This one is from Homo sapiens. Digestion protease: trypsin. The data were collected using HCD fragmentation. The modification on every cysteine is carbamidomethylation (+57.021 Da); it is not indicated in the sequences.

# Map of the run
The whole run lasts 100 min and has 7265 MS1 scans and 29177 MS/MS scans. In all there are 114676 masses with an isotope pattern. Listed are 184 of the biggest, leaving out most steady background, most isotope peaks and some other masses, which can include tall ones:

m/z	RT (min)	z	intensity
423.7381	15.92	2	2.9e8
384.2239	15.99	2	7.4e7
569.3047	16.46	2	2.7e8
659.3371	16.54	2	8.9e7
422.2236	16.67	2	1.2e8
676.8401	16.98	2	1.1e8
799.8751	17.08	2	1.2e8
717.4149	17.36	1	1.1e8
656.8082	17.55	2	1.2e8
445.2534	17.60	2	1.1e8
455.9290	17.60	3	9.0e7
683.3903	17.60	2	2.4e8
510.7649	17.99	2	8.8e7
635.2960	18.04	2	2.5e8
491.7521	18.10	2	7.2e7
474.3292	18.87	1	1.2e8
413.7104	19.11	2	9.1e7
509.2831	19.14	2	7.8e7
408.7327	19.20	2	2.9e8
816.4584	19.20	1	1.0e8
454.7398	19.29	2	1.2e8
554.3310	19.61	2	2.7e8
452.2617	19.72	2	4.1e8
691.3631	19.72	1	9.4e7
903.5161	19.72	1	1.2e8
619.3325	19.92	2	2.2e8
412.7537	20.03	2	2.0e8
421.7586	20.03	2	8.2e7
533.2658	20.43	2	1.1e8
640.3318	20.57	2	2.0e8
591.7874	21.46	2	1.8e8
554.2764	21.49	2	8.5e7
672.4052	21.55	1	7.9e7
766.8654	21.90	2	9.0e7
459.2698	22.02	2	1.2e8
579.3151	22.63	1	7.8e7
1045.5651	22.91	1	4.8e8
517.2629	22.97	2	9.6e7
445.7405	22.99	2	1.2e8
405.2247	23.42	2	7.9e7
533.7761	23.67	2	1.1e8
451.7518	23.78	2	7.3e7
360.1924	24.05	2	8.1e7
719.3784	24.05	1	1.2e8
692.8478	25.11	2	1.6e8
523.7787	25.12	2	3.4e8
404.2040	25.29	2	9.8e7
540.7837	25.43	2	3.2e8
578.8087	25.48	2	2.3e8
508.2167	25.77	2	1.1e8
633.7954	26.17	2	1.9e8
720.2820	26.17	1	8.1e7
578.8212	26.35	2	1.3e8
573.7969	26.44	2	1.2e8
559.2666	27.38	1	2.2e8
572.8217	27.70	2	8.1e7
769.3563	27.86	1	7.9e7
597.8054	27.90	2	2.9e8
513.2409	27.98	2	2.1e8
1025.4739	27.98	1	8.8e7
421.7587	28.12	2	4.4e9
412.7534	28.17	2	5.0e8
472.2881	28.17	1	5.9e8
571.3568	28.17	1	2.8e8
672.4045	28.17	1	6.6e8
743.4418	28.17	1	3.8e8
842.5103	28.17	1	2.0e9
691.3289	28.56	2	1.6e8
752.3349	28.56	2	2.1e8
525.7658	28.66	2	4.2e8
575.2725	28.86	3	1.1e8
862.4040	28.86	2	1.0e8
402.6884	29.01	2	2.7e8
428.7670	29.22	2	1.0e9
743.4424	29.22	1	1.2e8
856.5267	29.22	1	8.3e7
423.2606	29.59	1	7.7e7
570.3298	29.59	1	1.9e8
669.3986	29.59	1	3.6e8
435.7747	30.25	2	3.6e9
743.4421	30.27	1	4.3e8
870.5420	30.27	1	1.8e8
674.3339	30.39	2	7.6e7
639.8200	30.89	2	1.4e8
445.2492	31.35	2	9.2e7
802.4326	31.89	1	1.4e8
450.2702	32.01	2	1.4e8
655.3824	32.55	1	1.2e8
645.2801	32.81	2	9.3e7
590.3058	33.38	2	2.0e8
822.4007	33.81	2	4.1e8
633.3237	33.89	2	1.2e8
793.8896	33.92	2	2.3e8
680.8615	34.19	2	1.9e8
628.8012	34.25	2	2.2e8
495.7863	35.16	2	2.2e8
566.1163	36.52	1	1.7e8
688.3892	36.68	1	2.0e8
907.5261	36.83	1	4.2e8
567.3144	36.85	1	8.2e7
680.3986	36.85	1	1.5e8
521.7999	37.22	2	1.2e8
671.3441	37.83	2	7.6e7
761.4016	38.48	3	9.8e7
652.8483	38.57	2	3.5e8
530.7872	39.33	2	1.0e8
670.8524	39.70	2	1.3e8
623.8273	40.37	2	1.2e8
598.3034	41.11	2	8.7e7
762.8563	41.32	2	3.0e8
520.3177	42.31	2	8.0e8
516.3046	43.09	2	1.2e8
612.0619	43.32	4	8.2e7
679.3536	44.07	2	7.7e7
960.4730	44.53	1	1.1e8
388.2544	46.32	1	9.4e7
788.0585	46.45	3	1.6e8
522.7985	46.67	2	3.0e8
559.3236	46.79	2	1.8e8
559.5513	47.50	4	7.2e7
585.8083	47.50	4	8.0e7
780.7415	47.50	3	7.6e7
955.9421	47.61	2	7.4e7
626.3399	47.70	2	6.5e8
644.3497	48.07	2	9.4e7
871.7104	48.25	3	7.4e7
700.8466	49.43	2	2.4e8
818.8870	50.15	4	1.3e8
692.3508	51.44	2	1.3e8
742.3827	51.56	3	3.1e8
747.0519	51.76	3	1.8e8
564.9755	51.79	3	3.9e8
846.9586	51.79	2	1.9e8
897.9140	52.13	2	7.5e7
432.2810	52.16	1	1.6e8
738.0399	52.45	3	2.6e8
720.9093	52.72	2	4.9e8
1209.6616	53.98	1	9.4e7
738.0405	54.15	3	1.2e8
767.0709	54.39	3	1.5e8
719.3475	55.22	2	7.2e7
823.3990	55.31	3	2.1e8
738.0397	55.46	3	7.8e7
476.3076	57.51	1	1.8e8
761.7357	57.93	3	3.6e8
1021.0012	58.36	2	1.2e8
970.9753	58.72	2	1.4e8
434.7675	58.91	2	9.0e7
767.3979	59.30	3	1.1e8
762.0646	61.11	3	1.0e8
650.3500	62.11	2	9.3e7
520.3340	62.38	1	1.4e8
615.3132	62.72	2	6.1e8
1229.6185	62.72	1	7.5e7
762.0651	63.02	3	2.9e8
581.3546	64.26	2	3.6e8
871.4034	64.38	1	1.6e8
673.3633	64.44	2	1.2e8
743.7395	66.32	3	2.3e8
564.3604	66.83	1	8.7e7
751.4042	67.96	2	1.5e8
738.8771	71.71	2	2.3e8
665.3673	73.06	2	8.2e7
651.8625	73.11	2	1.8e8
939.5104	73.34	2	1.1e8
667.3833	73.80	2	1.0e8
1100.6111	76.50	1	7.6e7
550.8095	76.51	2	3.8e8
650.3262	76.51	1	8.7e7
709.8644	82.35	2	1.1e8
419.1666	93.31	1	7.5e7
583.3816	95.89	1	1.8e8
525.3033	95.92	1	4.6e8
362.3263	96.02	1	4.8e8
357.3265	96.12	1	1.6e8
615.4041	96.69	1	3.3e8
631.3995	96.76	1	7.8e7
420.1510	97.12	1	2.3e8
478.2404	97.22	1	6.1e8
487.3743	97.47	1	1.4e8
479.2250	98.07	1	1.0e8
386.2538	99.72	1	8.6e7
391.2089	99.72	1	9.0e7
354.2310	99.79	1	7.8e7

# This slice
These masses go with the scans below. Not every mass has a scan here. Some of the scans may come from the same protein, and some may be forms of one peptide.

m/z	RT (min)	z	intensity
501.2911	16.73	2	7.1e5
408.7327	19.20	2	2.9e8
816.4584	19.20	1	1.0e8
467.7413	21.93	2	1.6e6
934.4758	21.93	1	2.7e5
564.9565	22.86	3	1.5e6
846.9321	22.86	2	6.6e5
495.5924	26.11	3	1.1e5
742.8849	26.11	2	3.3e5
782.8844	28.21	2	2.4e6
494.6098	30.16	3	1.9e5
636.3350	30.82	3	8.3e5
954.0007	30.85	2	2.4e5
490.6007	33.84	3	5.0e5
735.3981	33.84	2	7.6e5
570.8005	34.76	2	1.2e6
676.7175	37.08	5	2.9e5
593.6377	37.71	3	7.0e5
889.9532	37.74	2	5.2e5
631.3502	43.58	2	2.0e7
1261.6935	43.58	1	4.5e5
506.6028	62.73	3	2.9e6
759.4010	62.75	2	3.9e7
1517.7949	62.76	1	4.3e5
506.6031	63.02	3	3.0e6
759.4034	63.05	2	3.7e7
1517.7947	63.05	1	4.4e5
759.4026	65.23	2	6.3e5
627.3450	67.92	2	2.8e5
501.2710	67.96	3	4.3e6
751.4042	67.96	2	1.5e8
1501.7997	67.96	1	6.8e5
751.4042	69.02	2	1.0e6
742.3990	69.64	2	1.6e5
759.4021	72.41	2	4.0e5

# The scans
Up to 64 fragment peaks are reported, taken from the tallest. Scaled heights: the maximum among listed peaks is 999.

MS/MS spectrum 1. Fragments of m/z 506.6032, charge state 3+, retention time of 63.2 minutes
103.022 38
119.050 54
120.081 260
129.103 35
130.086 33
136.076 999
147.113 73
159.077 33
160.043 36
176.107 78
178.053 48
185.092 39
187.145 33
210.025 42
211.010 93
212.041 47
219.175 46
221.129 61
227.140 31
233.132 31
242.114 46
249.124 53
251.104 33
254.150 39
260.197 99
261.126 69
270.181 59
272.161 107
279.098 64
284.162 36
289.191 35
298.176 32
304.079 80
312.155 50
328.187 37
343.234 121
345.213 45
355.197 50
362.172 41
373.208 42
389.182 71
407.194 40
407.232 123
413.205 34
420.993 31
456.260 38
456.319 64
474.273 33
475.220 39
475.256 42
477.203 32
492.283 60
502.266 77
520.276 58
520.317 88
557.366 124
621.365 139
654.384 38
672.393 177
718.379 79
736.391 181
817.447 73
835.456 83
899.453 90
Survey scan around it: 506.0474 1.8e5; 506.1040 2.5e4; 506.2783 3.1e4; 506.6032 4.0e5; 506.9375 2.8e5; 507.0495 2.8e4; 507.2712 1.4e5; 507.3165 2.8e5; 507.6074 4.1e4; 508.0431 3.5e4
Putative peptide: FTTGLVYDTLM[+15.9949]LK, 0.99
Fragment ions: 136.076 immonium Y | 120.081 immonium F | 736.391 y6 | 672.393 y6-CH4SO | 621.365 y5 | 557.366 y5-CH4SO | 407.232 y3 | 343.234 y3-CH4SO | 272.161 int. TGL | 260.197 y2 | 899.453 y7 | 520.317 y4 | 835.456 y7-CH4SO | 718.379 y6-H2O | 502.266 b5-H2O | 147.113 y1 | 389.182 b4-H2O | 261.126 int. LM[+15.9949] | 456.319 y4-CH4SO | 279.098 int. YD | 221.129 a2 | 492.283 a5 | 270.181 int. GLV | 520.276 b5 | 249.124 b2 | 373.208 int. TTGL | 475.256 int. TLM[+15.9949]L | 362.172 int. TLM[+15.9949] | 407.194 b4 | 254.150 int. TGL-H2O | 129.103 y1-H2O | 159.077 int. TG | 130.086 y1-NH3 | 251.104 int. YD-CO | 477.203 int. DTLM[+15.9949] | 233.132 int. LM[+15.9949]-CO

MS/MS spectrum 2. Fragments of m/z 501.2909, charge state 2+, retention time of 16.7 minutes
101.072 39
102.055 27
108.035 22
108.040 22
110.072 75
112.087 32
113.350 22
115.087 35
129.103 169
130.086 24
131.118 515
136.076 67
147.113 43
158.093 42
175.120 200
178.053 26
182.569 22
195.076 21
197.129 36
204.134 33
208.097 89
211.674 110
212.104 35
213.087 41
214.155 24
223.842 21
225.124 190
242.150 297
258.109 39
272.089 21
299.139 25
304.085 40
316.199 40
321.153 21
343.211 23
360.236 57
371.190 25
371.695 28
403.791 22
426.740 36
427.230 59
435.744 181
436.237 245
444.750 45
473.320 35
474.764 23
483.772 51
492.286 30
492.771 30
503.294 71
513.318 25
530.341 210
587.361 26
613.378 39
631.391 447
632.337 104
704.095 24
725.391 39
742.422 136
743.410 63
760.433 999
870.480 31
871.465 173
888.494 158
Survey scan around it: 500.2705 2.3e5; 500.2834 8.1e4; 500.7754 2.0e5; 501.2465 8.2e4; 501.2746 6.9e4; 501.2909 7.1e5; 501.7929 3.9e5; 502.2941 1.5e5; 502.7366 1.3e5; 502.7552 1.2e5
Putative peptide: LQETGLRGK, 0.99
Fragment ions: 760.433 y7 | 631.391 y6 | 242.150 b2 | 436.237 y8-NH3²⁺ | 530.341 y5 | 225.124 b2-NH3 | 435.744 y8-H2O²⁺ | 871.465 y8-NH3 | 129.103 y1-H2O | 888.494 y8 | 742.422 y7-H2O | 743.410 y7-NH3 | 360.236 y3 | 444.750 y8²⁺ | 147.113 y1 | 316.199 y6²⁺ | 258.109 int. QE | 613.378 y6-H2O | 101.072 immonium Q | 473.320 y4 | 204.134 y2 | 112.087 immonium R-NH3 | 870.480 y8-H2O | 492.286 precursor-H2O²⁺ | 102.055 immonium E | 513.318 y5-NH3 | 371.190 b3 | 214.155 a2 | 130.086 y1-NH3 | 343.211 y3-NH3

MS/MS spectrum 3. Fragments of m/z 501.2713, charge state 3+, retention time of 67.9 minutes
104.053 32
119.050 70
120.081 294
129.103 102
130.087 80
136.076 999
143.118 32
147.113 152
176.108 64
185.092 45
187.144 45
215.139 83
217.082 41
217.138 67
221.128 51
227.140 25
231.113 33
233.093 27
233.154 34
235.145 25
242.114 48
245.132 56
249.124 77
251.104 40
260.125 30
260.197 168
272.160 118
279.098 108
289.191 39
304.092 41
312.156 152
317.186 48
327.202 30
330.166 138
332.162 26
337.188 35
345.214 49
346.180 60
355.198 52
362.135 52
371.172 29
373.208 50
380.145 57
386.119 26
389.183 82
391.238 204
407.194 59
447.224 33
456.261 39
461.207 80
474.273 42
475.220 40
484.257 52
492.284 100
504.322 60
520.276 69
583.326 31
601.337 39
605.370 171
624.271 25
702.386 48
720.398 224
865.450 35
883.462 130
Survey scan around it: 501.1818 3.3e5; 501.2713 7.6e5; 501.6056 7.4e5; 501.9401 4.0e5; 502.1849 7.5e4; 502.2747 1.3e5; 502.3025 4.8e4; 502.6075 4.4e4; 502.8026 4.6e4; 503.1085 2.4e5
Compared with scan 1, this peptide measures about 16.00 Da lighter. The peaks in common include scan 1's b2, b4, b5, y1 and y2. Shifted by that mass: scan 1's y3 to 391.238, y4 to 504.322, y5 to 605.370, y6 to 720.398, y7 to 883.462.
Putative peptide: FTTGLVYDTLMLK, 0.99
Fragment ions: 136.076 immonium Y | 120.081 immonium F | 720.398 y6 | 391.238 y3 | 605.370 y5 | 260.197 y2 | 147.113 y1 | 312.156 int. DTL-H2O | 330.166 int. DTL | 883.462 y7 | 272.160 int. TGL | 279.098 int. YD | 129.103 y1-H2O | 492.284 a5 | 215.139 int. TL | 389.183 b4-H2O | 130.087 y1-NH3 | 461.207 int. DTLM | 249.124 b2 | 520.276 b5 | 217.138 int. LM-CO | 504.322 y4 | 346.180 int. TLM | 407.194 b4 | 380.145 int. YDT | 245.132 int. LM | 362.135 int. YDT-H2O | 221.128 a2 | 373.208 int. TTGL | 702.386 y6-H2O | 242.114 int. TTG-H2O | 187.144 int. TL-CO | 217.082 int. DT | 251.104 int. YD-CO | 601.337 b6-H2O | 865.450 y7-H2O | 231.113 b2-H2O | 104.053 immonium M | 260.125 int. TTG | 332.162 b3-H2O

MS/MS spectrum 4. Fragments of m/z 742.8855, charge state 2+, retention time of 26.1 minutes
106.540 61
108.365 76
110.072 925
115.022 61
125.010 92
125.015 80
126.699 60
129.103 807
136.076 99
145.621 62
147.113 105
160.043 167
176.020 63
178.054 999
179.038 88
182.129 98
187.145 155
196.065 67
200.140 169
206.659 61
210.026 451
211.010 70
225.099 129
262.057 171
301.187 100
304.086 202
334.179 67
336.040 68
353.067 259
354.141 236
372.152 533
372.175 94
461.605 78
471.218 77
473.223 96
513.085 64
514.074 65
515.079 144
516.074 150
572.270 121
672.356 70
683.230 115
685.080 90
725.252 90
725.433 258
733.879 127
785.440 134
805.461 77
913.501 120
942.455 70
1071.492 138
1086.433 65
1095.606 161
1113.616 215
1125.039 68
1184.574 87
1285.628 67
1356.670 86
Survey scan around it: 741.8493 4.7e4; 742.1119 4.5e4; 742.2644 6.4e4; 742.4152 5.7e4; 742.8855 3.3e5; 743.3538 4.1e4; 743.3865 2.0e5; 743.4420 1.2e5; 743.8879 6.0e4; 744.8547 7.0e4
Putative peptide: KATLEELQTVHSE, 0.99
Fragment ions: 110.072 immonium H | 372.152 y3 | 354.141 y3-H2O | 1113.616 b10 | 200.140 b2 | 1095.606 b10-H2O | 1071.492 y9 | 785.440 b7 | 733.879 precursor-H2O²⁺ | 572.270 y5 | 913.501 b8 | 301.187 b3 | 182.129 b2-H2O | 473.223 int. TLEE | 372.175 int. LEE | 1184.574 y10 | 1356.670 y12 | 471.218 y4 | 942.455 y8 | 672.356 b6 | 1285.628 y11

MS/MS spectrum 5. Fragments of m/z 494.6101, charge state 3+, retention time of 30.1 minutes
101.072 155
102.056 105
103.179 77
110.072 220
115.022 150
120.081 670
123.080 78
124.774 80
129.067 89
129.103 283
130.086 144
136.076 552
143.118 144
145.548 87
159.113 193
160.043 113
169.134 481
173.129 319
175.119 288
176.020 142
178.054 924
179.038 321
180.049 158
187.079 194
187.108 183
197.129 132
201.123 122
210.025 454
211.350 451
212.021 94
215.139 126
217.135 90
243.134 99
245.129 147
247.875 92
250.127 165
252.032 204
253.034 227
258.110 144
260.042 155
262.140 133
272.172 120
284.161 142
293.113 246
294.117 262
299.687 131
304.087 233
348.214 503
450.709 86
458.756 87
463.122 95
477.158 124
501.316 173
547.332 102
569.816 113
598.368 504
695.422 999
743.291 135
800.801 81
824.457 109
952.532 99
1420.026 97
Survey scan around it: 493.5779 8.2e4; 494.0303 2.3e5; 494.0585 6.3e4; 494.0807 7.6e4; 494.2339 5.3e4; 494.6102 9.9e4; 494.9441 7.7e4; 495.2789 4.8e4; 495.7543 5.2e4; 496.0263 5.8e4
Putative peptide: FPVSVQEPPTKPR, 0.99
Fragment ions: 695.422 y6 | 120.081 immonium F | 598.368 y5 | 348.214 y6²⁺ | 175.119 y1 | 501.316 y4 | 101.072 immonium Q | 245.129 b2 | 284.161 int. PVS | 299.687 y5²⁺ | 272.172 y2 | 569.816 y10²⁺ | 824.457 y7 | 102.056 immonium E | 952.532 y8 | 217.135 a2

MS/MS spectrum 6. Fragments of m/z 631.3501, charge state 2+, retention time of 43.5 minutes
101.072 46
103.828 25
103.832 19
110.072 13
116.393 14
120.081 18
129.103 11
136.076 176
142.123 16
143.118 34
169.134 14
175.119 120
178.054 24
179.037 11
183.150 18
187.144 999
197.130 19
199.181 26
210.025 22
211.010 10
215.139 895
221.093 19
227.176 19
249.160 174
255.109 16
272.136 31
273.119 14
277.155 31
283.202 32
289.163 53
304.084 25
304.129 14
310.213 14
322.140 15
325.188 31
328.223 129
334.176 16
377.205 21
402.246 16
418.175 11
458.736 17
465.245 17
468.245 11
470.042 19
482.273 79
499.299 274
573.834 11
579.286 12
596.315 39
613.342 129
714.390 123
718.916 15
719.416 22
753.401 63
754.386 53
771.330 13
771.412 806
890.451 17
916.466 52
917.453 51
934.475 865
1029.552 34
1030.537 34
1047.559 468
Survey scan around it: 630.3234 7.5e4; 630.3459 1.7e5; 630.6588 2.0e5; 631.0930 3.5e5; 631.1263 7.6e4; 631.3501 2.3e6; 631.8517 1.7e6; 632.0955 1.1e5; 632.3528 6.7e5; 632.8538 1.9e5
Putative peptide: TLLYGTNPLNR, 0.99
Fragment ions: 187.144 a2 | 215.139 b2 | 934.475 y8 | 771.412 y7 | 1047.559 y9 | 499.299 y4 | 136.076 immonium Y | 249.160 int. LY-CO | 328.223 b3 | 613.342 y5 | 714.390 y6 | 175.119 y1 | 482.273 y4-NH3 | 753.401 y7-H2O | 289.163 y2 | 754.386 y7-NH3 | 916.466 y8-H2O | 917.453 y8-NH3 | 596.315 y5-NH3 | 1030.537 y9-NH3 | 1029.552 y9-H2O | 325.188 int. NPL | 272.136 y2-NH3 | 277.155 int. LY | 199.181 int. LL-CO | 377.205 y7-H2O²⁺ | 227.176 int. LL | 197.130 b2-H2O | 221.093 int. YG | 458.736 y8-H2O²⁺ | 255.109 int. GTN-H2O | 402.246 y3 | 334.176 int. LYG | 322.140 int. YGT | 273.119 int. GTN | 304.129 int. YGT-H2O | 310.213 b3-H2O

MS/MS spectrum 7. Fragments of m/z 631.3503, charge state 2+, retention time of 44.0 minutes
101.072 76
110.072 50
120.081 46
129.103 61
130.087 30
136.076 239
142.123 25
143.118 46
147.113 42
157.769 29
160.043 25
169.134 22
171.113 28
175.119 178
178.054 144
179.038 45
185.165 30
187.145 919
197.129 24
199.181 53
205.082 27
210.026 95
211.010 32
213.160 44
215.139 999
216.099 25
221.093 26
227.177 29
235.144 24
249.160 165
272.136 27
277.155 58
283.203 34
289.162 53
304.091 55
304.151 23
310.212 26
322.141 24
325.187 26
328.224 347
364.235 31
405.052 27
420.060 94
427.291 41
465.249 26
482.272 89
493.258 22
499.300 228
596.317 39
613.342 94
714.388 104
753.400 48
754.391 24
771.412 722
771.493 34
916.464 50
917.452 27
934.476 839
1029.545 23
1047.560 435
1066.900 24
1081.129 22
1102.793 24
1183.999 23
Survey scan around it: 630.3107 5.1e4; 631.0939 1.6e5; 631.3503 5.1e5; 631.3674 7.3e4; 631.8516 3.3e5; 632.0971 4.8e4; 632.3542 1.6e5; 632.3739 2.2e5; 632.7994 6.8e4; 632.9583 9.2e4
The same precursor as scan 6. Recurring here: that scan's y1, y2, y4, y5, y6, y7, y8 and y9.
Putative peptide: TLLYGTNPLNR, 0.99
Fragment ions: 215.139 b2 | 187.145 a2 | 934.476 y8 | 771.412 y7 | 1047.560 y9 | 328.224 b3 | 136.076 immonium Y | 499.300 y4 | 175.119 y1 | 249.160 int. LY-CO | 714.388 y6 | 613.342 y5 | 482.272 y4-NH3 | 277.155 int. LY | 289.162 y2 | 199.181 int. LL-CO | 916.464 y8-H2O | 753.400 y7-H2O | 596.317 y5-NH3 | 227.177 int. LL | 917.452 y8-NH3 | 272.136 y2-NH3 | 310.212 b3-H2O | 221.093 int. YG | 325.187 int. NPL | 216.099 int. TN | 322.141 int. YGT | 197.129 b2-H2O | 754.391 y7-NH3 | 1029.545 y9-H2O

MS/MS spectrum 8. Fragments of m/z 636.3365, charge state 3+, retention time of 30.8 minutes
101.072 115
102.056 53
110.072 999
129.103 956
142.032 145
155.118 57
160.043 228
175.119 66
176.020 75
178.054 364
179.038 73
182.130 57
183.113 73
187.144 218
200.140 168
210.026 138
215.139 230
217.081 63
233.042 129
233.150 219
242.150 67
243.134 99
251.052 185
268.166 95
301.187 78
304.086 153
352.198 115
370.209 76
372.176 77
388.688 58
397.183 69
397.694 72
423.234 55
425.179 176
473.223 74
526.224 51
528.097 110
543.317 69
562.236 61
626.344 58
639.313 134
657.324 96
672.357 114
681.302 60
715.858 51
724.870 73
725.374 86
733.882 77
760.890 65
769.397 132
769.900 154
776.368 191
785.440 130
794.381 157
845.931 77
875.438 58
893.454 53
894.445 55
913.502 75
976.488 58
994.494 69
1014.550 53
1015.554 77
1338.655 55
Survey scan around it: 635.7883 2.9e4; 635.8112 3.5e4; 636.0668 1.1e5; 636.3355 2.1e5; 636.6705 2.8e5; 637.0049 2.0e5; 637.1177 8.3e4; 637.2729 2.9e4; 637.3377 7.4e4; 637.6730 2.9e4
Relative to scan 4, this peptide measures about 422.23 Da heavier. Shared peaks include that scan's b2, b3, b6, b7 and b8. Moved by the same mass: scan 4's y3 to 794.381 (y7 here), y4 to 893.454 (y8 here), y5 to 994.494 (y9 here).
Putative peptide: KATLEELQTVHSEAHTL, 0.99
Fragment ions: 110.072 immonium H | 215.139 y2-H2O | 233.150 y2 | 776.368 y7-H2O | 425.179 int. HSEA | 200.140 b2 | 794.381 y7 | 769.900 b14²⁺ isotope | 639.313 y6-H2O | 769.397 b14²⁺ | 785.440 b7 | 352.198 y3-H2O | 101.072 immonium Q | 672.357 b6 | 243.134 int. LE | 657.324 y6 | 725.374 b13-NH3²⁺ | 301.187 b3 | 372.176 int. LEE | 733.882 b13²⁺ | 370.209 y3 | 913.502 b8 | 473.223 int. TLEE | 724.870 b13-H2O²⁺ | 183.113 b2-NH3 | 397.694 y7²⁺ | 994.494 y9 | 543.317 b5 | 242.150 int. LQ | 760.890 b14-NH3²⁺ | 217.081 int. SE | 875.438 y8-H2O | 976.488 y9-H2O | 388.688 y7-H2O²⁺ | 182.130 b2-H2O | 423.234 y4-H2O | 1014.550 b9 | 893.454 y8 | 102.056 immonium E

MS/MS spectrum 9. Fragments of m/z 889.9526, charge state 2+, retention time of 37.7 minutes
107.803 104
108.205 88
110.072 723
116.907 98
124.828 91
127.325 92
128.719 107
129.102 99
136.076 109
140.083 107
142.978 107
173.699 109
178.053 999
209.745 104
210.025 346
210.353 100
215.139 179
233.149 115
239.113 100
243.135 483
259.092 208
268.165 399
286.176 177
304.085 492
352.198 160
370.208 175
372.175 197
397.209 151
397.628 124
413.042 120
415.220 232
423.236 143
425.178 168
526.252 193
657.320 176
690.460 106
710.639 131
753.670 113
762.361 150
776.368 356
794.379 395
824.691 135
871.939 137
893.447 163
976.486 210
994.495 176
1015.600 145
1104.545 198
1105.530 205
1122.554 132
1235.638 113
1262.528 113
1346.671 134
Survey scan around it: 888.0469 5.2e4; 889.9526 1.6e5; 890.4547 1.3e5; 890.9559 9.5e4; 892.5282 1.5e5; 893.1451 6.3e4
Relative to scan 8, the neutral mass is about 128.10 Da lighter. Shared peaks include that scan's y2, y3, y6, y7, y8 and y9. Moved by the same mass: that scan's b5 to 415.220 (b4 here).
Putative peptide: ATLEELQTVHSEAHTL, 0.99
Fragment ions: 110.072 immonium H | 243.135 int. LE | 268.165 b3-H2O | 794.379 y7 | 776.368 y7-H2O | 415.220 b4 | 976.486 y9-H2O | 259.092 int. EE | 1105.530 y10-NH3 | 1104.545 y10-H2O | 372.175 int. LEE | 526.252 b5-H2O | 215.139 y2-H2O | 286.176 b3 | 994.495 y9 | 657.320 y6 | 370.208 y3 | 425.178 int. HSEA | 893.447 y8 | 352.198 y3-H2O | 397.209 b4-H2O | 423.236 y4-H2O | 1346.671 y12-H2O | 1122.554 y10 | 233.149 y2 | 1235.638 y11 | 239.113 int. HT

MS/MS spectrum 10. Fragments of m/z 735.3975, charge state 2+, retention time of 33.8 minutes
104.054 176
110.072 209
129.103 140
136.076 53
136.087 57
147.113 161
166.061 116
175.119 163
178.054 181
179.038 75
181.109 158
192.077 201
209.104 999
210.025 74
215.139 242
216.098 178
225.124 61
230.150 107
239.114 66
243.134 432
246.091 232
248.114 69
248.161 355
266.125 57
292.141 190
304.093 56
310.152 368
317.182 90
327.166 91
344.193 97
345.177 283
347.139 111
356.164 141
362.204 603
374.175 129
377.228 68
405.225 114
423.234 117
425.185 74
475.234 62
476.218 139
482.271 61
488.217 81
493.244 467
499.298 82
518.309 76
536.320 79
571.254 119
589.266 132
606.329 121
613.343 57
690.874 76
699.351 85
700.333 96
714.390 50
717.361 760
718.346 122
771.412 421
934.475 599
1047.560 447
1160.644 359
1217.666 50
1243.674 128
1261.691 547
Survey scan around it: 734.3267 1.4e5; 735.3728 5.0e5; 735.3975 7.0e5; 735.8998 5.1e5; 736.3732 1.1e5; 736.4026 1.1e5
Against scan 7, this peptide measures about 208.09 Da heavier. Shared peaks include scan 7's y1, y4, y5, y6, y7, y8 and y9. Shifted by that mass: scan 7's b2 to 423.234 (b4 here), b3 to 536.320 (b5 here).
Putative peptide: AHTLLYGTNPLNR, 0.99
Fragment ions: 209.104 b2 | 934.475 y8 | 1261.691 y11 | 1047.560 y9 | 771.412 y7 | 310.152 b3 | 1160.644 y10 | 215.139 int. TL | 110.072 immonium H | 292.141 b3-H2O | 216.098 int. TN | 175.119 y1 | 181.109 a2 | 1243.674 y11-H2O | 423.234 b4 | 405.225 b4-H2O | 499.298 y4 | 536.320 b5 | 518.309 b5-H2O | 690.874 y12-H2O²⁺ | 239.114 int. HT | 482.271 y4-NH3 | 613.343 y5 | 136.076 immonium Y | 714.390 y6

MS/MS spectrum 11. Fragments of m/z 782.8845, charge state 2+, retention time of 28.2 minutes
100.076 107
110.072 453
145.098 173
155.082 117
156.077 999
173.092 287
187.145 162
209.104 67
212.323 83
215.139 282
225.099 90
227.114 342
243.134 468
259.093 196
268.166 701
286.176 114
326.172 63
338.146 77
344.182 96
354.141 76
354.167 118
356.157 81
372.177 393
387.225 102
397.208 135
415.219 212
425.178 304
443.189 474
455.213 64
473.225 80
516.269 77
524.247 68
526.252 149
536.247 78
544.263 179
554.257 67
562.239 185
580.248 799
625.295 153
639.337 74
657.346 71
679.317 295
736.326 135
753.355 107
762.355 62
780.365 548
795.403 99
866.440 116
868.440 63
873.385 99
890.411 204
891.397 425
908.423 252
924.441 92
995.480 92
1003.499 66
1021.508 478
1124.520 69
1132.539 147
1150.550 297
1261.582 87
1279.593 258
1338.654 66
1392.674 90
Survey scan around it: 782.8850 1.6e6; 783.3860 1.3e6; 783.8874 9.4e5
Against scan 9, this peptide measures about 214.14 Da lighter. Recurring here: that scan's b3 and b4. Moved by the same mass: that scan's y3 to 156.077 (y1 here), y6 to 443.189 (y4 here), y7 to 580.248 (y5 here), y8 to 679.317 (y6 here), y9 to 780.365 (y7 here).
Putative peptide: ATLEELQTVHSEAH, 0.99
Fragment ions: 156.077 y1 | 580.248 y5 | 268.166 b3-H2O | 780.365 y7 | 1021.508 y9 | 443.189 y4 | 243.134 int. LE | 110.072 immonium H | 891.397 y8-NH3 | 372.177 int. LEE | 227.114 y2 | 425.178 y4-H2O | 1150.550 y10 | 679.317 y6 | 173.092 b2 | 215.139 int. TL | 1279.593 y11 | 908.423 y8 | 415.219 b4 | 890.411 y8-H2O | 259.093 int. EE | 562.239 y5-H2O | 544.263 b5 | 145.098 a2 | 187.145 int. TL-CO | 526.252 b5-H2O | 1132.539 y10-H2O | 397.208 b4-H2O | 354.167 int. LEE-H2O | 155.082 b2-H2O | 286.176 b3 | 387.225 a4 | 344.182 int. TLE | 1392.674 y12 | 225.099 int. HS | 1261.582 y11-H2O | 356.157 y3 | 473.225 int. TLEE | 516.269 a5 | 338.146 y3-H2O | 354.141 int. HSE | 639.337 b6-H2O | 657.346 b6 | 209.104 y2-H2O | 1003.499 y9-H2O | 1338.654 b12 | 326.172 int. TLE-H2O | 868.440 b8-H2O | 762.355 y7-H2O

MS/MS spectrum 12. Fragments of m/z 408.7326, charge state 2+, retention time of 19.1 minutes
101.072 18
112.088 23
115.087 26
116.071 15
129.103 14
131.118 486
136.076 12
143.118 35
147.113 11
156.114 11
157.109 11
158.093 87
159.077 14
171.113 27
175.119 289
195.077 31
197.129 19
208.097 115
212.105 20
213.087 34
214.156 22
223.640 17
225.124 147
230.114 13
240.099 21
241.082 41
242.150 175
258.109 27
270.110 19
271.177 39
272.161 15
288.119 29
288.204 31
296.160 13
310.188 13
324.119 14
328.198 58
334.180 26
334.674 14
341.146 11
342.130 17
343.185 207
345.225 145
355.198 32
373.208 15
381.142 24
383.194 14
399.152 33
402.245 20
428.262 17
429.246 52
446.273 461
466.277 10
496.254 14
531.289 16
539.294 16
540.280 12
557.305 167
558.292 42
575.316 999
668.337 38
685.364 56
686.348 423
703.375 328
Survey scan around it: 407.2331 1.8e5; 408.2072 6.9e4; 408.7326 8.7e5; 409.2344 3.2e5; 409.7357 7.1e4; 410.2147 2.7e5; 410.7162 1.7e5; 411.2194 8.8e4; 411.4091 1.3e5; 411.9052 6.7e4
Relative to scan 2, the neutral mass is about 185.12 Da lighter. Recurring here: that scan's b2. Moved by the same mass, divided by the ion's charge: scan 2's y3 to 175.119 (y1 here), y4 to 288.204 (y2 here), y5 to 345.225 (y3 here), y6 to 446.273 (y4 here), y6²⁺ to 223.640 (y4²⁺ here).
Putative peptide: LQETGLR, 0.99
Fragment ions: 575.316 y5 | 446.273 y4 | 686.348 y6-NH3 | 703.375 y6 | 175.119 y1 | 343.185 y6-H2O²⁺ | 242.150 b2 | 557.305 y5-H2O | 225.124 b2-NH3 | 345.225 y3 | 158.093 y1-NH3 | 328.198 y3-NH3 | 685.364 y6-H2O | 429.246 y4-NH3 | 558.292 y5-NH3 | 271.177 y2-NH3 | 143.118 int. GL-CO | 288.204 y2 | 288.119 int. ETG | 171.113 int. GL | 258.109 int. QE | 112.088 immonium R-NH3 | 214.156 a2 | 240.099 int. QE-H2O | 270.110 int. ETG-H2O | 101.072 immonium Q | 428.262 y4-H2O | 223.640 y4²⁺ | 272.161 int. TGL | 159.077 int. TG | 230.114 int. QE-CO | 157.109 y1-H2O

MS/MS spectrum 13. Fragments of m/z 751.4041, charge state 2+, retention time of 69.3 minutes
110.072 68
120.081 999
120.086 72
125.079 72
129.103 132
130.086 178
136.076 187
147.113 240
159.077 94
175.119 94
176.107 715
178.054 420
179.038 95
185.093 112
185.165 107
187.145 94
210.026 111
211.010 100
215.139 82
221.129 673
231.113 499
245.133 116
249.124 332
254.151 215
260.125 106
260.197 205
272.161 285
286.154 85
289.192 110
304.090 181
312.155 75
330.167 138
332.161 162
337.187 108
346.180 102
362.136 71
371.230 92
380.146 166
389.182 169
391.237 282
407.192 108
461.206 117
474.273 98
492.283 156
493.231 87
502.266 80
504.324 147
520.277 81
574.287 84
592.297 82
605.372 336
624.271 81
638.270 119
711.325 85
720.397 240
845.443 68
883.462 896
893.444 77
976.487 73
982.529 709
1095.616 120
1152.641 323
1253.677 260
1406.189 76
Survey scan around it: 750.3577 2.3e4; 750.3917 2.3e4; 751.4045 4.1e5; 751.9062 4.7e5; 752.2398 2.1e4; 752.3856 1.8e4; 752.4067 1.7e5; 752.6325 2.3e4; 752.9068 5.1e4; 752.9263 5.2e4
The same neutral mass as scan 3, in a different charge state. Recurring here: that scan's b5, y1, y2, y3, y4, y5, y6 and y7.
Putative peptide: FTTGLVYDTLMLK, 0.99
Fragment ions: 120.081 immonium F | 883.462 y7 | 982.529 y8 | 221.129 a2 | 231.113 b2-H2O | 605.372 y5 | 249.124 b2 | 1152.641 y10 | 272.161 int. TGL | 391.237 y3 | 1253.677 y11 | 720.397 y6 | 147.113 y1 | 254.151 int. TGL-H2O | 260.197 y2 | 136.076 immonium Y | 130.086 y1-NH3 | 389.182 b4-H2O | 380.146 int. YDT | 332.161 b3-H2O | 492.283 a5 | 504.324 y4 | 330.167 int. DTL | 129.103 y1-H2O | 1095.616 y9 | 461.206 int. DTLM | 245.133 int. LM | 407.192 b4 | 260.125 int. TTG | 346.180 int. TLM | 159.077 int. TG | 187.145 int. TL-CO | 371.230 int. TGLV | 493.231 int. YDTL | 215.139 int. TL | 520.277 b5 | 502.266 b5-H2O | 312.155 int. DTL-H2O | 362.136 int. YDT-H2O

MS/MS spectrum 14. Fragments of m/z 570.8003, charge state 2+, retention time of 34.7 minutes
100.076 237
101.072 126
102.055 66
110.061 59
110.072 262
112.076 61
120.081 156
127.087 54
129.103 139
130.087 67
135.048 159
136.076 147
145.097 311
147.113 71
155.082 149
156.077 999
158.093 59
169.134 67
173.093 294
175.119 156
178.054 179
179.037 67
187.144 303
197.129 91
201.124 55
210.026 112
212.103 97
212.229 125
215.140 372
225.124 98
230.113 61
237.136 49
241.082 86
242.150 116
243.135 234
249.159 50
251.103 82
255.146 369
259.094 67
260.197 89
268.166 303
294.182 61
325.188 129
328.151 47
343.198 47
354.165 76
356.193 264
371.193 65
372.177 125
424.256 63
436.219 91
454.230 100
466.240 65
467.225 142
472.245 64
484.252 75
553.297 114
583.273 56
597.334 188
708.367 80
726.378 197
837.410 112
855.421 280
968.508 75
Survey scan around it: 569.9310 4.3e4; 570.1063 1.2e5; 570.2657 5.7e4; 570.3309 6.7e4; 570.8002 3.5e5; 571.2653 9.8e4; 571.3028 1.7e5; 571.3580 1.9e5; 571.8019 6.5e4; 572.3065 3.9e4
Compared with scan 11, the neutral mass is about 424.17 Da lighter. Recurring here: that scan's b2 and y1. Shifted by that mass: scan 11's y6 to 255.146 (y2 here), y7 to 356.193 (y3 here), y8 to 484.252 (y4 here), y9 to 597.334 (y5 here), y10 to 726.378 (y6 here).
Putative peptide: ATLEELQTVH, 0.99
Fragment ions: 156.077 y1 | 215.140 int. TL | 255.146 y2 | 145.097 a2 | 187.144 int. TL-CO | 268.166 b3-H2O | 173.093 b2 | 855.421 y7 | 356.193 y3 | 110.072 immonium H | 243.135 int. LE | 726.378 y6 | 597.334 y5 | 155.082 b2-H2O | 467.225 y4-NH3 | 325.188 int. LQT-H2O | 101.072 immonium Q | 372.177 int. LEE | 242.150 int. LQ | 837.410 y7-H2O | 225.124 int. LE-H2O | 212.103 int. QT-H2O | 197.129 int. TL-H2O | 241.082 int. EE-H2O | 708.367 y6-H2O | 354.165 int. LEE-H2O | 968.508 y8 | 484.252 y4 | 259.094 int. EE | 102.055 immonium E | 371.193 int. ELQ | 466.240 y4-H2O | 472.245 int. ELQT | 230.113 int. QT | 201.124 int. TV | 237.136 y2-H2O | 343.198 int. LQT

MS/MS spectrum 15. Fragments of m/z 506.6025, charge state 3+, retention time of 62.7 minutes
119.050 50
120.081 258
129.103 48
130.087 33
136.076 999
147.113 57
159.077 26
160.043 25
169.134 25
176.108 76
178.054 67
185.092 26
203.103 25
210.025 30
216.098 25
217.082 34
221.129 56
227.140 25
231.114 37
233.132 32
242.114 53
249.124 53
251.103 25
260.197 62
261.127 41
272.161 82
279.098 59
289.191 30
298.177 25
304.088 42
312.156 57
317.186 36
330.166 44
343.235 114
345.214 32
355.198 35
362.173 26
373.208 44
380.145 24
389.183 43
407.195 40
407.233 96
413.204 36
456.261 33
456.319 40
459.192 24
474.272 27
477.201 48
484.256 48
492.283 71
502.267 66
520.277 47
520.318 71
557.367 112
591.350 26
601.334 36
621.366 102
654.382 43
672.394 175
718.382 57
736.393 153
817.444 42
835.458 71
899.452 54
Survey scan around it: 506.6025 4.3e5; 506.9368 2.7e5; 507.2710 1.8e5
Same precursor as scan 1. Shared peaks include that scan's b5, y1, y2, y3, y4, y5, y6 and y7.
Putative peptide: FTTGLVYDTLM[+15.9949]LK, 0.99
Fragment ions: 136.076 immonium Y | 120.081 immonium F | 672.394 y6-CH4SO | 736.393 y6 | 343.235 y3-CH4SO | 557.367 y5-CH4SO | 621.366 y5 | 407.233 y3 | 272.161 int. TGL | 492.283 a5 | 835.458 y7-CH4SO | 520.318 y4 | 502.267 b5-H2O | 260.197 y2 | 279.098 int. YD | 718.382 y6-H2O | 147.113 y1 | 312.156 int. DTL-H2O | 221.129 a2 | 899.452 y7 | 249.124 b2 | 477.201 int. DTLM[+15.9949] | 129.103 y1-H2O | 520.277 b5 | 373.208 int. TTGL | 330.166 int. DTL | 389.183 b4-H2O | 261.127 int. LM[+15.9949] | 456.319 y4-CH4SO | 407.195 b4 | 231.114 b2-H2O | 601.334 b6-H2O | 217.082 int. DT | 130.087 y1-NH3 | 233.132 int. LM[+15.9949]-CO | 159.077 int. TG | 185.092 int. TT-H2O | 362.173 int. TLM[+15.9949] | 203.103 int. TT | 251.103 int. YD-CO | 380.145 int. YDT

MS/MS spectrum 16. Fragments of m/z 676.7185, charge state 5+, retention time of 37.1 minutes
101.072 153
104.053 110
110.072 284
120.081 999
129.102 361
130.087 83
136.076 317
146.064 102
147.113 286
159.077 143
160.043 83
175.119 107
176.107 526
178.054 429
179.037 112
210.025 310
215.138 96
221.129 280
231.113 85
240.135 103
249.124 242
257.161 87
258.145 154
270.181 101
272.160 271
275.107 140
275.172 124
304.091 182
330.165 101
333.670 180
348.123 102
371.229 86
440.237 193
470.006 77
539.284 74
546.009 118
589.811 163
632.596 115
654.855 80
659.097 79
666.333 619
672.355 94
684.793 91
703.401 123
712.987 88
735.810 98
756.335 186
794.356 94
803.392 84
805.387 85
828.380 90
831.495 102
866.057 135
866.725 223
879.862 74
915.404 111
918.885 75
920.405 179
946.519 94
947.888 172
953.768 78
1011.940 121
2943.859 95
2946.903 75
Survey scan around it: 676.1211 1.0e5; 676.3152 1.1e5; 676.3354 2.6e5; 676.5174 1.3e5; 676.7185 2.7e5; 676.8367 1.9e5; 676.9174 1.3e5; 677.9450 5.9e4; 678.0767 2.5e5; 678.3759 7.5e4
Putative peptide: FTTGLVYDTLMLKHQCTCGSSSSHPEHAGR selected as M+2, 0.90
Fragment ions: 120.081 immonium F | 666.333 y6 | 136.076 immonium Y | 110.072 immonium H | 221.129 a2 | 272.160 int. TGL | 249.124 b2 | 440.237 y4 | 756.335 y20³⁺ | 333.670 y6²⁺ | 920.405 y24³⁺ | 947.888 y17²⁺ | 101.072 immonium Q | 159.077 int. TG | 866.057 y23³⁺ | 1011.940 y18²⁺ | 104.053 immonium M | 175.119 y1 | 270.181 int. GLV | 330.165 int. DTL | 215.138 int. TL | 684.793 y13²⁺ | 371.229 int. TGLV | 231.113 b2-H2O | 803.392 y7

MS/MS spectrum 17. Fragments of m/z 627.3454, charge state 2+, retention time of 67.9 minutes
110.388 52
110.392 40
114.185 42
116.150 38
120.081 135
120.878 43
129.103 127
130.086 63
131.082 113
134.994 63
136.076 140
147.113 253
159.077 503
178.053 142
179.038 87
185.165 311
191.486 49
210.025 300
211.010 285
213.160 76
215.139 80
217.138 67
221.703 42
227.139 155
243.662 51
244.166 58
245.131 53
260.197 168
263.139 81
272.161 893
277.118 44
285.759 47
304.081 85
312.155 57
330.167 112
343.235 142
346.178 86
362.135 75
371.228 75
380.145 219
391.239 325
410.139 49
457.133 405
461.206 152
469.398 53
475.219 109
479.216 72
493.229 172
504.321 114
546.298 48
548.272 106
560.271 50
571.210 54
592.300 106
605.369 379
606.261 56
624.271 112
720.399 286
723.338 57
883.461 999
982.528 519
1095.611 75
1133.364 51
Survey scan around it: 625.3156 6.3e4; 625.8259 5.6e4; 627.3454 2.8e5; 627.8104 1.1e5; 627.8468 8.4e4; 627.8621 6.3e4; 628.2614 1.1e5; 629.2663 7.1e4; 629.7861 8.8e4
Relative to scan 3, this peptide measures about 248.12 Da lighter. The peaks in common include scan 3's y1, y2, y3, y4, y5, y6 and y7. Shifted by that mass: scan 3's b4 to 159.077 (b2 here), b5 to 272.161 (b3 here).
Putative peptide: TGLVYDTLMLK, 0.99
Fragment ions: 883.461 y7 | 272.161 b3 | 982.528 y8 | 159.077 b2 | 605.369 y5 | 391.239 y3 | 185.165 int. LV-CO | 720.399 y6 | 147.113 y1 | 380.145 int. YDT | 493.229 int. YDTL | 260.197 y2 | 461.206 int. DTLM | 343.235 a4 | 136.076 immonium Y | 129.103 y1-H2O | 504.321 y4 | 131.082 a2 | 330.167 int. DTL | 346.178 int. TLM | 263.139 int. VY | 215.139 int. TL | 213.160 int. LV | 362.135 int. YDT-H2O | 1095.611 y9 | 371.228 b4 | 479.216 int. VYDT | 217.138 int. LM-CO | 130.086 y1-NH3 | 244.166 a3 | 312.155 int. DTL-H2O | 245.131 int. LM

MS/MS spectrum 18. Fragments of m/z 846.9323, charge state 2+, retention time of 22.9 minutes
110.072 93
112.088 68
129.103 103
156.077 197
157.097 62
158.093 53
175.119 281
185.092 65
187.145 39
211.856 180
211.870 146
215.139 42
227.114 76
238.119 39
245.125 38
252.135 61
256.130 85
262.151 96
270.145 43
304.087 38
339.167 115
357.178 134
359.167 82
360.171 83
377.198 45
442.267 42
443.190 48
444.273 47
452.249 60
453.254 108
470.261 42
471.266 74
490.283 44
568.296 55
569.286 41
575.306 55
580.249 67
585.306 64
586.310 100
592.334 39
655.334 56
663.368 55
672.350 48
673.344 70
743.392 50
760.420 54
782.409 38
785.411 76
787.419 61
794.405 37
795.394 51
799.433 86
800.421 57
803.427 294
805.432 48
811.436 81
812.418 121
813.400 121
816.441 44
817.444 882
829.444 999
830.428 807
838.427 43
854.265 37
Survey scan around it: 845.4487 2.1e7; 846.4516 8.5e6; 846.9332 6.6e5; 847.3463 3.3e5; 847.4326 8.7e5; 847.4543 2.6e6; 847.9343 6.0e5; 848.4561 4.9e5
Relative to scan 11, the neutral mass is about 128.10 Da heavier. Recurring here: that scan's y1, y2, y4 and y5.
Putative peptide: KATLEELQTVHSEAH, 0.70
Fragment ions: 156.077 y1 | 110.072 immonium H | 227.114 y2 | 580.249 y5 | 655.334 b6-NH3 | 443.190 y4 | 838.427 precursor-NH3²⁺

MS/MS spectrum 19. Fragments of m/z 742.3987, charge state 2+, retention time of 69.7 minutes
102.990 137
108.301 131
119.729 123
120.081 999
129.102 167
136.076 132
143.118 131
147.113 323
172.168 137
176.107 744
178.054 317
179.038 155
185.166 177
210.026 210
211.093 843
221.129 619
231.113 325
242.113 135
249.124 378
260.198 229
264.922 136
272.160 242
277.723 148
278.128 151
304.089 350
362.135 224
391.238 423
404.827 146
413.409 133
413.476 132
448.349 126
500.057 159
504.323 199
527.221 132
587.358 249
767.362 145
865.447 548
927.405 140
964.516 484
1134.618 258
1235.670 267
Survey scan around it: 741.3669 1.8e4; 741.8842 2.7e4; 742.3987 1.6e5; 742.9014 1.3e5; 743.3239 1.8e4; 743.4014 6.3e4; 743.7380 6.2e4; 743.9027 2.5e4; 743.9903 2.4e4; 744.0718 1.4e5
Against scan 3, the neutral mass is about 18.01 Da lighter. Shared peaks include that scan's b2, y1, y2, y3 and y4. Shifted by that mass: that scan's y5 to 587.358, y7 to 865.447.
Putative peptide: FTTGLVYDT[-18.0106]LMLK, 0.85
Fragment ions: 120.081 immonium F | 221.129 a2 | 865.447 y7 | 964.516 y8 | 391.238 y3 | 249.124 b2 | 231.113 b2-H2O | 147.113 y1 | 1235.670 y11 | 1134.618 y10 | 587.358 y5 | 272.160 int. TGL | 260.198 y2 | 362.135 int. YDT[-18.0106] | 504.323 y4 | 129.102 y1-H2O | 136.076 immonium Y

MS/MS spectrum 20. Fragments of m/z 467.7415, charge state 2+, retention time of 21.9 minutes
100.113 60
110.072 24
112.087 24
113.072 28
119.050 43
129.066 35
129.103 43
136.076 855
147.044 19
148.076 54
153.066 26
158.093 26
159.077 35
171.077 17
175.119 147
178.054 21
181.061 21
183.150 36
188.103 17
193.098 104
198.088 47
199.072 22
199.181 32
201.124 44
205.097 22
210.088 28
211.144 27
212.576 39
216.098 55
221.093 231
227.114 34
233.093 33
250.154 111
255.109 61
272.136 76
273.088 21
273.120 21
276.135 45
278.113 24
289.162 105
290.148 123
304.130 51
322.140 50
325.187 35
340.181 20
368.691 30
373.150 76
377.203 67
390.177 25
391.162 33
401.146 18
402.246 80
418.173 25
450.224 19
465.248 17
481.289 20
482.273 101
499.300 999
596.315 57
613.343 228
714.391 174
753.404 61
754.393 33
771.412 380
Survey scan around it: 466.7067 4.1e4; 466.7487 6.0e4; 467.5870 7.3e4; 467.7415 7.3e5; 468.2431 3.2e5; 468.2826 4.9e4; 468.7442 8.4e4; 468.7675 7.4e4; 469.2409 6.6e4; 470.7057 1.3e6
Compared with scan 6, this peptide measures about 327.22 Da lighter. Shared peaks include scan 6's y1, y2, y3, y4, y5, y6 and y7.
Putative peptide: YGTNPLNR, 0.99
Fragment ions: 499.300 y4 | 136.076 immonium Y | 771.412 y7 | 221.093 b2 | 613.343 y5 | 714.391 y6 | 175.119 y1 | 250.154 y4²⁺ | 289.162 y2 | 193.098 a2 | 482.273 y4-NH3 | 402.246 y3 | 272.136 y2-NH3 | 377.203 y7-H2O²⁺ | 255.109 int. GTN-H2O | 753.404 y7-H2O | 596.315 y5-NH3 | 216.098 int. TN | 304.130 b3-H2O | 322.140 b3 | 198.088 int. TN-H2O | 183.150 int. PL-CO | 159.077 int. GT | 325.187 int. NPL | 211.144 int. PL | 158.093 y1-NH3 | 418.173 b4-H2O | 112.087 immonium R-NH3 | 273.120 int. GTN | 481.289 y4-H2O | 188.103 int. TN-CO

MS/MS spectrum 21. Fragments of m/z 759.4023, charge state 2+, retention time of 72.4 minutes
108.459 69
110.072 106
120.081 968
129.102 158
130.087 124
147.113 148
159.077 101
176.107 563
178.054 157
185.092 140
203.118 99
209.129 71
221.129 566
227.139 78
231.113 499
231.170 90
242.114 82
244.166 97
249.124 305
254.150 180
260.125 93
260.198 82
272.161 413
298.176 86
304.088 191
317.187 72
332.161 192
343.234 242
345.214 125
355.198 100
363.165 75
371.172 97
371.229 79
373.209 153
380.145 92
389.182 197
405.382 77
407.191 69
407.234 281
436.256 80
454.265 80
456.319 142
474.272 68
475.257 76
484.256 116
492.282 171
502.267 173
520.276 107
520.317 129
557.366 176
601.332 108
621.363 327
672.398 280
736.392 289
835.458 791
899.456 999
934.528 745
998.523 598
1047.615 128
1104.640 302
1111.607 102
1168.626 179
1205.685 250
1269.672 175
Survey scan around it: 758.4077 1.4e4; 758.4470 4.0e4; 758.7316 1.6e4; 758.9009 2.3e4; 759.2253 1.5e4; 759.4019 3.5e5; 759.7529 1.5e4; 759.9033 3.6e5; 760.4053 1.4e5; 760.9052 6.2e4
The same neutral mass as scan 1, at another charge, but 9 min later. The peaks in common include that scan's b5, y1, y2, y3, y4, y5, y6 and y7.
Putative peptide: FTTGLVYDTLM[+15.9949]LK, 0.99
Fragment ions: 899.456 y7 | 120.081 immonium F | 835.458 y7-CH4SO | 934.528 y8-CH4SO | 998.523 y8 | 221.129 a2 | 231.113 b2-H2O | 272.161 int. TGL | 621.363 y5 | 249.124 b2 | 736.392 y6 | 407.234 y3 | 1205.685 y11-CH4SO | 343.234 y3-CH4SO | 389.182 b4-H2O | 332.161 b3-H2O | 254.150 int. TGL-H2O | 1168.626 y10 | 557.366 y5-CH4SO | 1269.672 y11 | 502.267 b5-H2O | 492.282 a5 | 129.102 y1-H2O | 373.209 int. TTGL | 147.113 y1 | 456.319 y4-CH4SO | 520.317 y4 | 1047.615 y9-CH4SO | 130.087 y1-NH3 | 601.332 b6-H2O | 520.276 b5 | 1111.607 y9 | 159.077 int. TG | 260.125 int. TTG | 380.145 int. YDT | 260.198 y2 | 242.114 int. TTG-H2O | 371.229 int. TGLV | 475.257 int. TLM[+15.9949]L | 407.191 b4

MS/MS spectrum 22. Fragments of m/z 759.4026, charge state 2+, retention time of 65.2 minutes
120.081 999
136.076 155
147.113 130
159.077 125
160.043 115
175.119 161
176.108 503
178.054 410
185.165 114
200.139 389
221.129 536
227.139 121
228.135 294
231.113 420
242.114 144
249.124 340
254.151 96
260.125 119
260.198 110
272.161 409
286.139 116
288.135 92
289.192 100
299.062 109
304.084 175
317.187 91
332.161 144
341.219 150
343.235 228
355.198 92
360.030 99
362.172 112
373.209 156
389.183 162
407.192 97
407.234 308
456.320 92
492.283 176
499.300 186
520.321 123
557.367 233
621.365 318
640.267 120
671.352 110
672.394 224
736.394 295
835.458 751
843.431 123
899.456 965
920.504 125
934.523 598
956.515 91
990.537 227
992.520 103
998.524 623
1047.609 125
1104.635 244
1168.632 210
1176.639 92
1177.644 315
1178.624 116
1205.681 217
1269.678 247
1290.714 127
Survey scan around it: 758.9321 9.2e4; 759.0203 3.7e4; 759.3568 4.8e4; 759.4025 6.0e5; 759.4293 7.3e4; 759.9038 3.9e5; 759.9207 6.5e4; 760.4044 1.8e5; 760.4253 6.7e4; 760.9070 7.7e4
Same precursor as scan 21, but 7 min earlier. Recurring here: that scan's y3, y4, y5, y6, y7, y8, y10 and y11.
Putative peptide: FTTGLVYDTLM[+15.9949]LK, 0.99
Fragment ions: 120.081 immonium F | 899.456 y7 | 835.458 y7-CH4SO | 998.524 y8 | 934.523 y8-CH4SO | 221.129 a2 | 231.113 b2-H2O | 272.161 int. TGL | 249.124 b2 | 621.365 y5 | 407.234 y3 | 736.394 y6 | 1269.678 y11 | 1104.635 y10-CH4SO | 557.367 y5-CH4SO | 343.235 y3-CH4SO | 672.394 y6-CH4SO | 1205.681 y11-CH4SO | 1168.632 y10 | 389.183 b4-H2O | 373.209 int. TTGL | 136.076 immonium Y | 242.114 int. TTG-H2O | 332.161 b3-H2O | 147.113 y1 | 159.077 int. TG | 1047.609 y9-CH4SO | 520.321 y4 | 260.125 int. TTG | 260.198 y2 | 407.192 b4 | 254.151 int. TGL-H2O | 456.320 y4-CH4SO

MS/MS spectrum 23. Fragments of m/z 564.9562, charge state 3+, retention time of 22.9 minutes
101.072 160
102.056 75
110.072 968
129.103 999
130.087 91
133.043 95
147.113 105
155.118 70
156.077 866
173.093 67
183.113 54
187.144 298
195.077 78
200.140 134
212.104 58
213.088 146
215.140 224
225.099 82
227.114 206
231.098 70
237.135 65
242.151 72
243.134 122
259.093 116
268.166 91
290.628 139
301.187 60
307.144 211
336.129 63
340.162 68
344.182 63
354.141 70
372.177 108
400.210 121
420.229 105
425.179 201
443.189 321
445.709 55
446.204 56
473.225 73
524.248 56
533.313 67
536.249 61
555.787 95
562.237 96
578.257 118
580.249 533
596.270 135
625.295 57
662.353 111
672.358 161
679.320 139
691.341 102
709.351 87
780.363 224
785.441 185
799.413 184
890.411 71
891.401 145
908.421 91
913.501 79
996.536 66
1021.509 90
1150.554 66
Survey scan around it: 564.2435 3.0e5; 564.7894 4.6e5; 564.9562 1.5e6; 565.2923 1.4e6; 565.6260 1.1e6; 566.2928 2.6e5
Compared with scan 11, this peptide measures about 128.09 Da heavier. Recurring here: that scan's y2, y4, y5, y6, y7, y8, y9 and y10. Shifted by that mass: scan 11's b2 to 301.187 (b3 here), b5 to 672.358 (b6 here), b6 to 785.441 (b7 here).
Putative peptide: KATLEELQTVHSEAH, 0.99
Fragment ions: 110.072 immonium H | 156.077 y1 | 580.249 y5 | 443.189 y4 | 187.144 int. TL-CO | 215.140 int. TL | 780.363 y7 | 227.114 y2 | 425.179 y4-H2O | 785.441 b7 | 672.358 b6 | 101.072 immonium Q | 891.401 y8-NH3 | 679.320 y6 | 290.628 y5²⁺ | 200.140 b2 | 243.134 int. LE | 259.093 int. EE | 372.177 int. LEE | 562.237 y5-H2O | 908.421 y8 | 1021.509 y9 | 225.099 int. HS | 913.501 b8 | 102.056 immonium E | 473.225 int. TLEE | 242.151 int. LQ | 890.411 y8-H2O | 231.098 int. EE-CO | 354.141 int. HSE | 340.162 y6²⁺ | 173.093 int. AT | 996.536 b9-H2O | 1150.554 y10 | 237.135 int. VH | 336.129 int. HSE-H2O | 344.182 int. TLE | 301.187 b3 | 446.204 y8-NH3²⁺ | 445.709 y8-H2O²⁺ | 183.113 b2-NH3

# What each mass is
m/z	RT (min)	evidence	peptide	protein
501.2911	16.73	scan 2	LQETGLRGK	HDAC4
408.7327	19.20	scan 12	LQETGLR	HDAC4
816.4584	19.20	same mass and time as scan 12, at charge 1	LQETGLR	HDAC4
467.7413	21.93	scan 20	YGTNPLNR	HDAC4
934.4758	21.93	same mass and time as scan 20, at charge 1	YGTNPLNR	HDAC4
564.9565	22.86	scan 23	KATLEELQTVHSEAH	HDAC4
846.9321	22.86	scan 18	KATLEELQTVHSEAH (uncertain)	HDAC4, if the peptide is right
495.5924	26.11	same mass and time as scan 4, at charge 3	KATLEELQTVHSE	HDAC4
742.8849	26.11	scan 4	KATLEELQTVHSE	HDAC4
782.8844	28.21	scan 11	ATLEELQTVHSEAH	HDAC4
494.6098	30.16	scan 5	FPVSVQEPPTKPR	HDAC4
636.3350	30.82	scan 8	KATLEELQTVHSEAHTL	HDAC4
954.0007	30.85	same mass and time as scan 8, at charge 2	KATLEELQTVHSEAHTL	HDAC4
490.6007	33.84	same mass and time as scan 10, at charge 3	AHTLLYGTNPLNR	HDAC4
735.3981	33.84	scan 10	AHTLLYGTNPLNR	HDAC4
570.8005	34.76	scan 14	ATLEELQTVH	HDAC4
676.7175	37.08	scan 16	FTTGLVYDTLMLKHQCTCGSSSSHPEHAGR selected as M+2	HDAC4
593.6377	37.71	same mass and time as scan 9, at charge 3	ATLEELQTVHSEAHTL	HDAC4
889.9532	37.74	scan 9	ATLEELQTVHSEAHTL	HDAC4
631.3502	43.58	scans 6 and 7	TLLYGTNPLNR	HDAC4
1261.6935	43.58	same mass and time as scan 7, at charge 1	TLLYGTNPLNR	HDAC4
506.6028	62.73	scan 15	FTTGLVYDTLM[+15.9949]LK	HDAC4
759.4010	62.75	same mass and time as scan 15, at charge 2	FTTGLVYDTLM[+15.9949]LK	HDAC4
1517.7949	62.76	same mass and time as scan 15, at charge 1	FTTGLVYDTLM[+15.9949]LK	HDAC4
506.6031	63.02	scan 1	FTTGLVYDTLM[+15.9949]LK	HDAC4
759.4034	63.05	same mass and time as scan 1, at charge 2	FTTGLVYDTLM[+15.9949]LK	HDAC4
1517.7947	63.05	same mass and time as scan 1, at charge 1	FTTGLVYDTLM[+15.9949]LK	HDAC4
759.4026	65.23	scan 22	FTTGLVYDTLM[+15.9949]LK	HDAC4
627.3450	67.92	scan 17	TGLVYDTLMLK	HDAC4
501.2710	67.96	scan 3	FTTGLVYDTLMLK	HDAC4
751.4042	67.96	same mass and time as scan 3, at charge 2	FTTGLVYDTLMLK	HDAC4
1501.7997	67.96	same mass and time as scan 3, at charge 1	FTTGLVYDTLMLK	HDAC4
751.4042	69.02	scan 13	FTTGLVYDTLMLK	HDAC4
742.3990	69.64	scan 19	FTTGLVYDT[-18.0106]LMLK	HDAC4
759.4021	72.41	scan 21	FTTGLVYDTLM[+15.9949]LK	HDAC4

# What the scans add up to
- Scans 1, 2, 3, 4, 5, 6, 7, 8, 9, 10, 11, 12, 13, 14, 15, 16, 17, 19, 20, 21, 22 and 23: 15 peptides of Histone deacetylase 4 (HDAC4, P56524). These scans cover residues 639-681, 689-697 and 705-730 of its 1084 residues. Scan 18 may belong here too.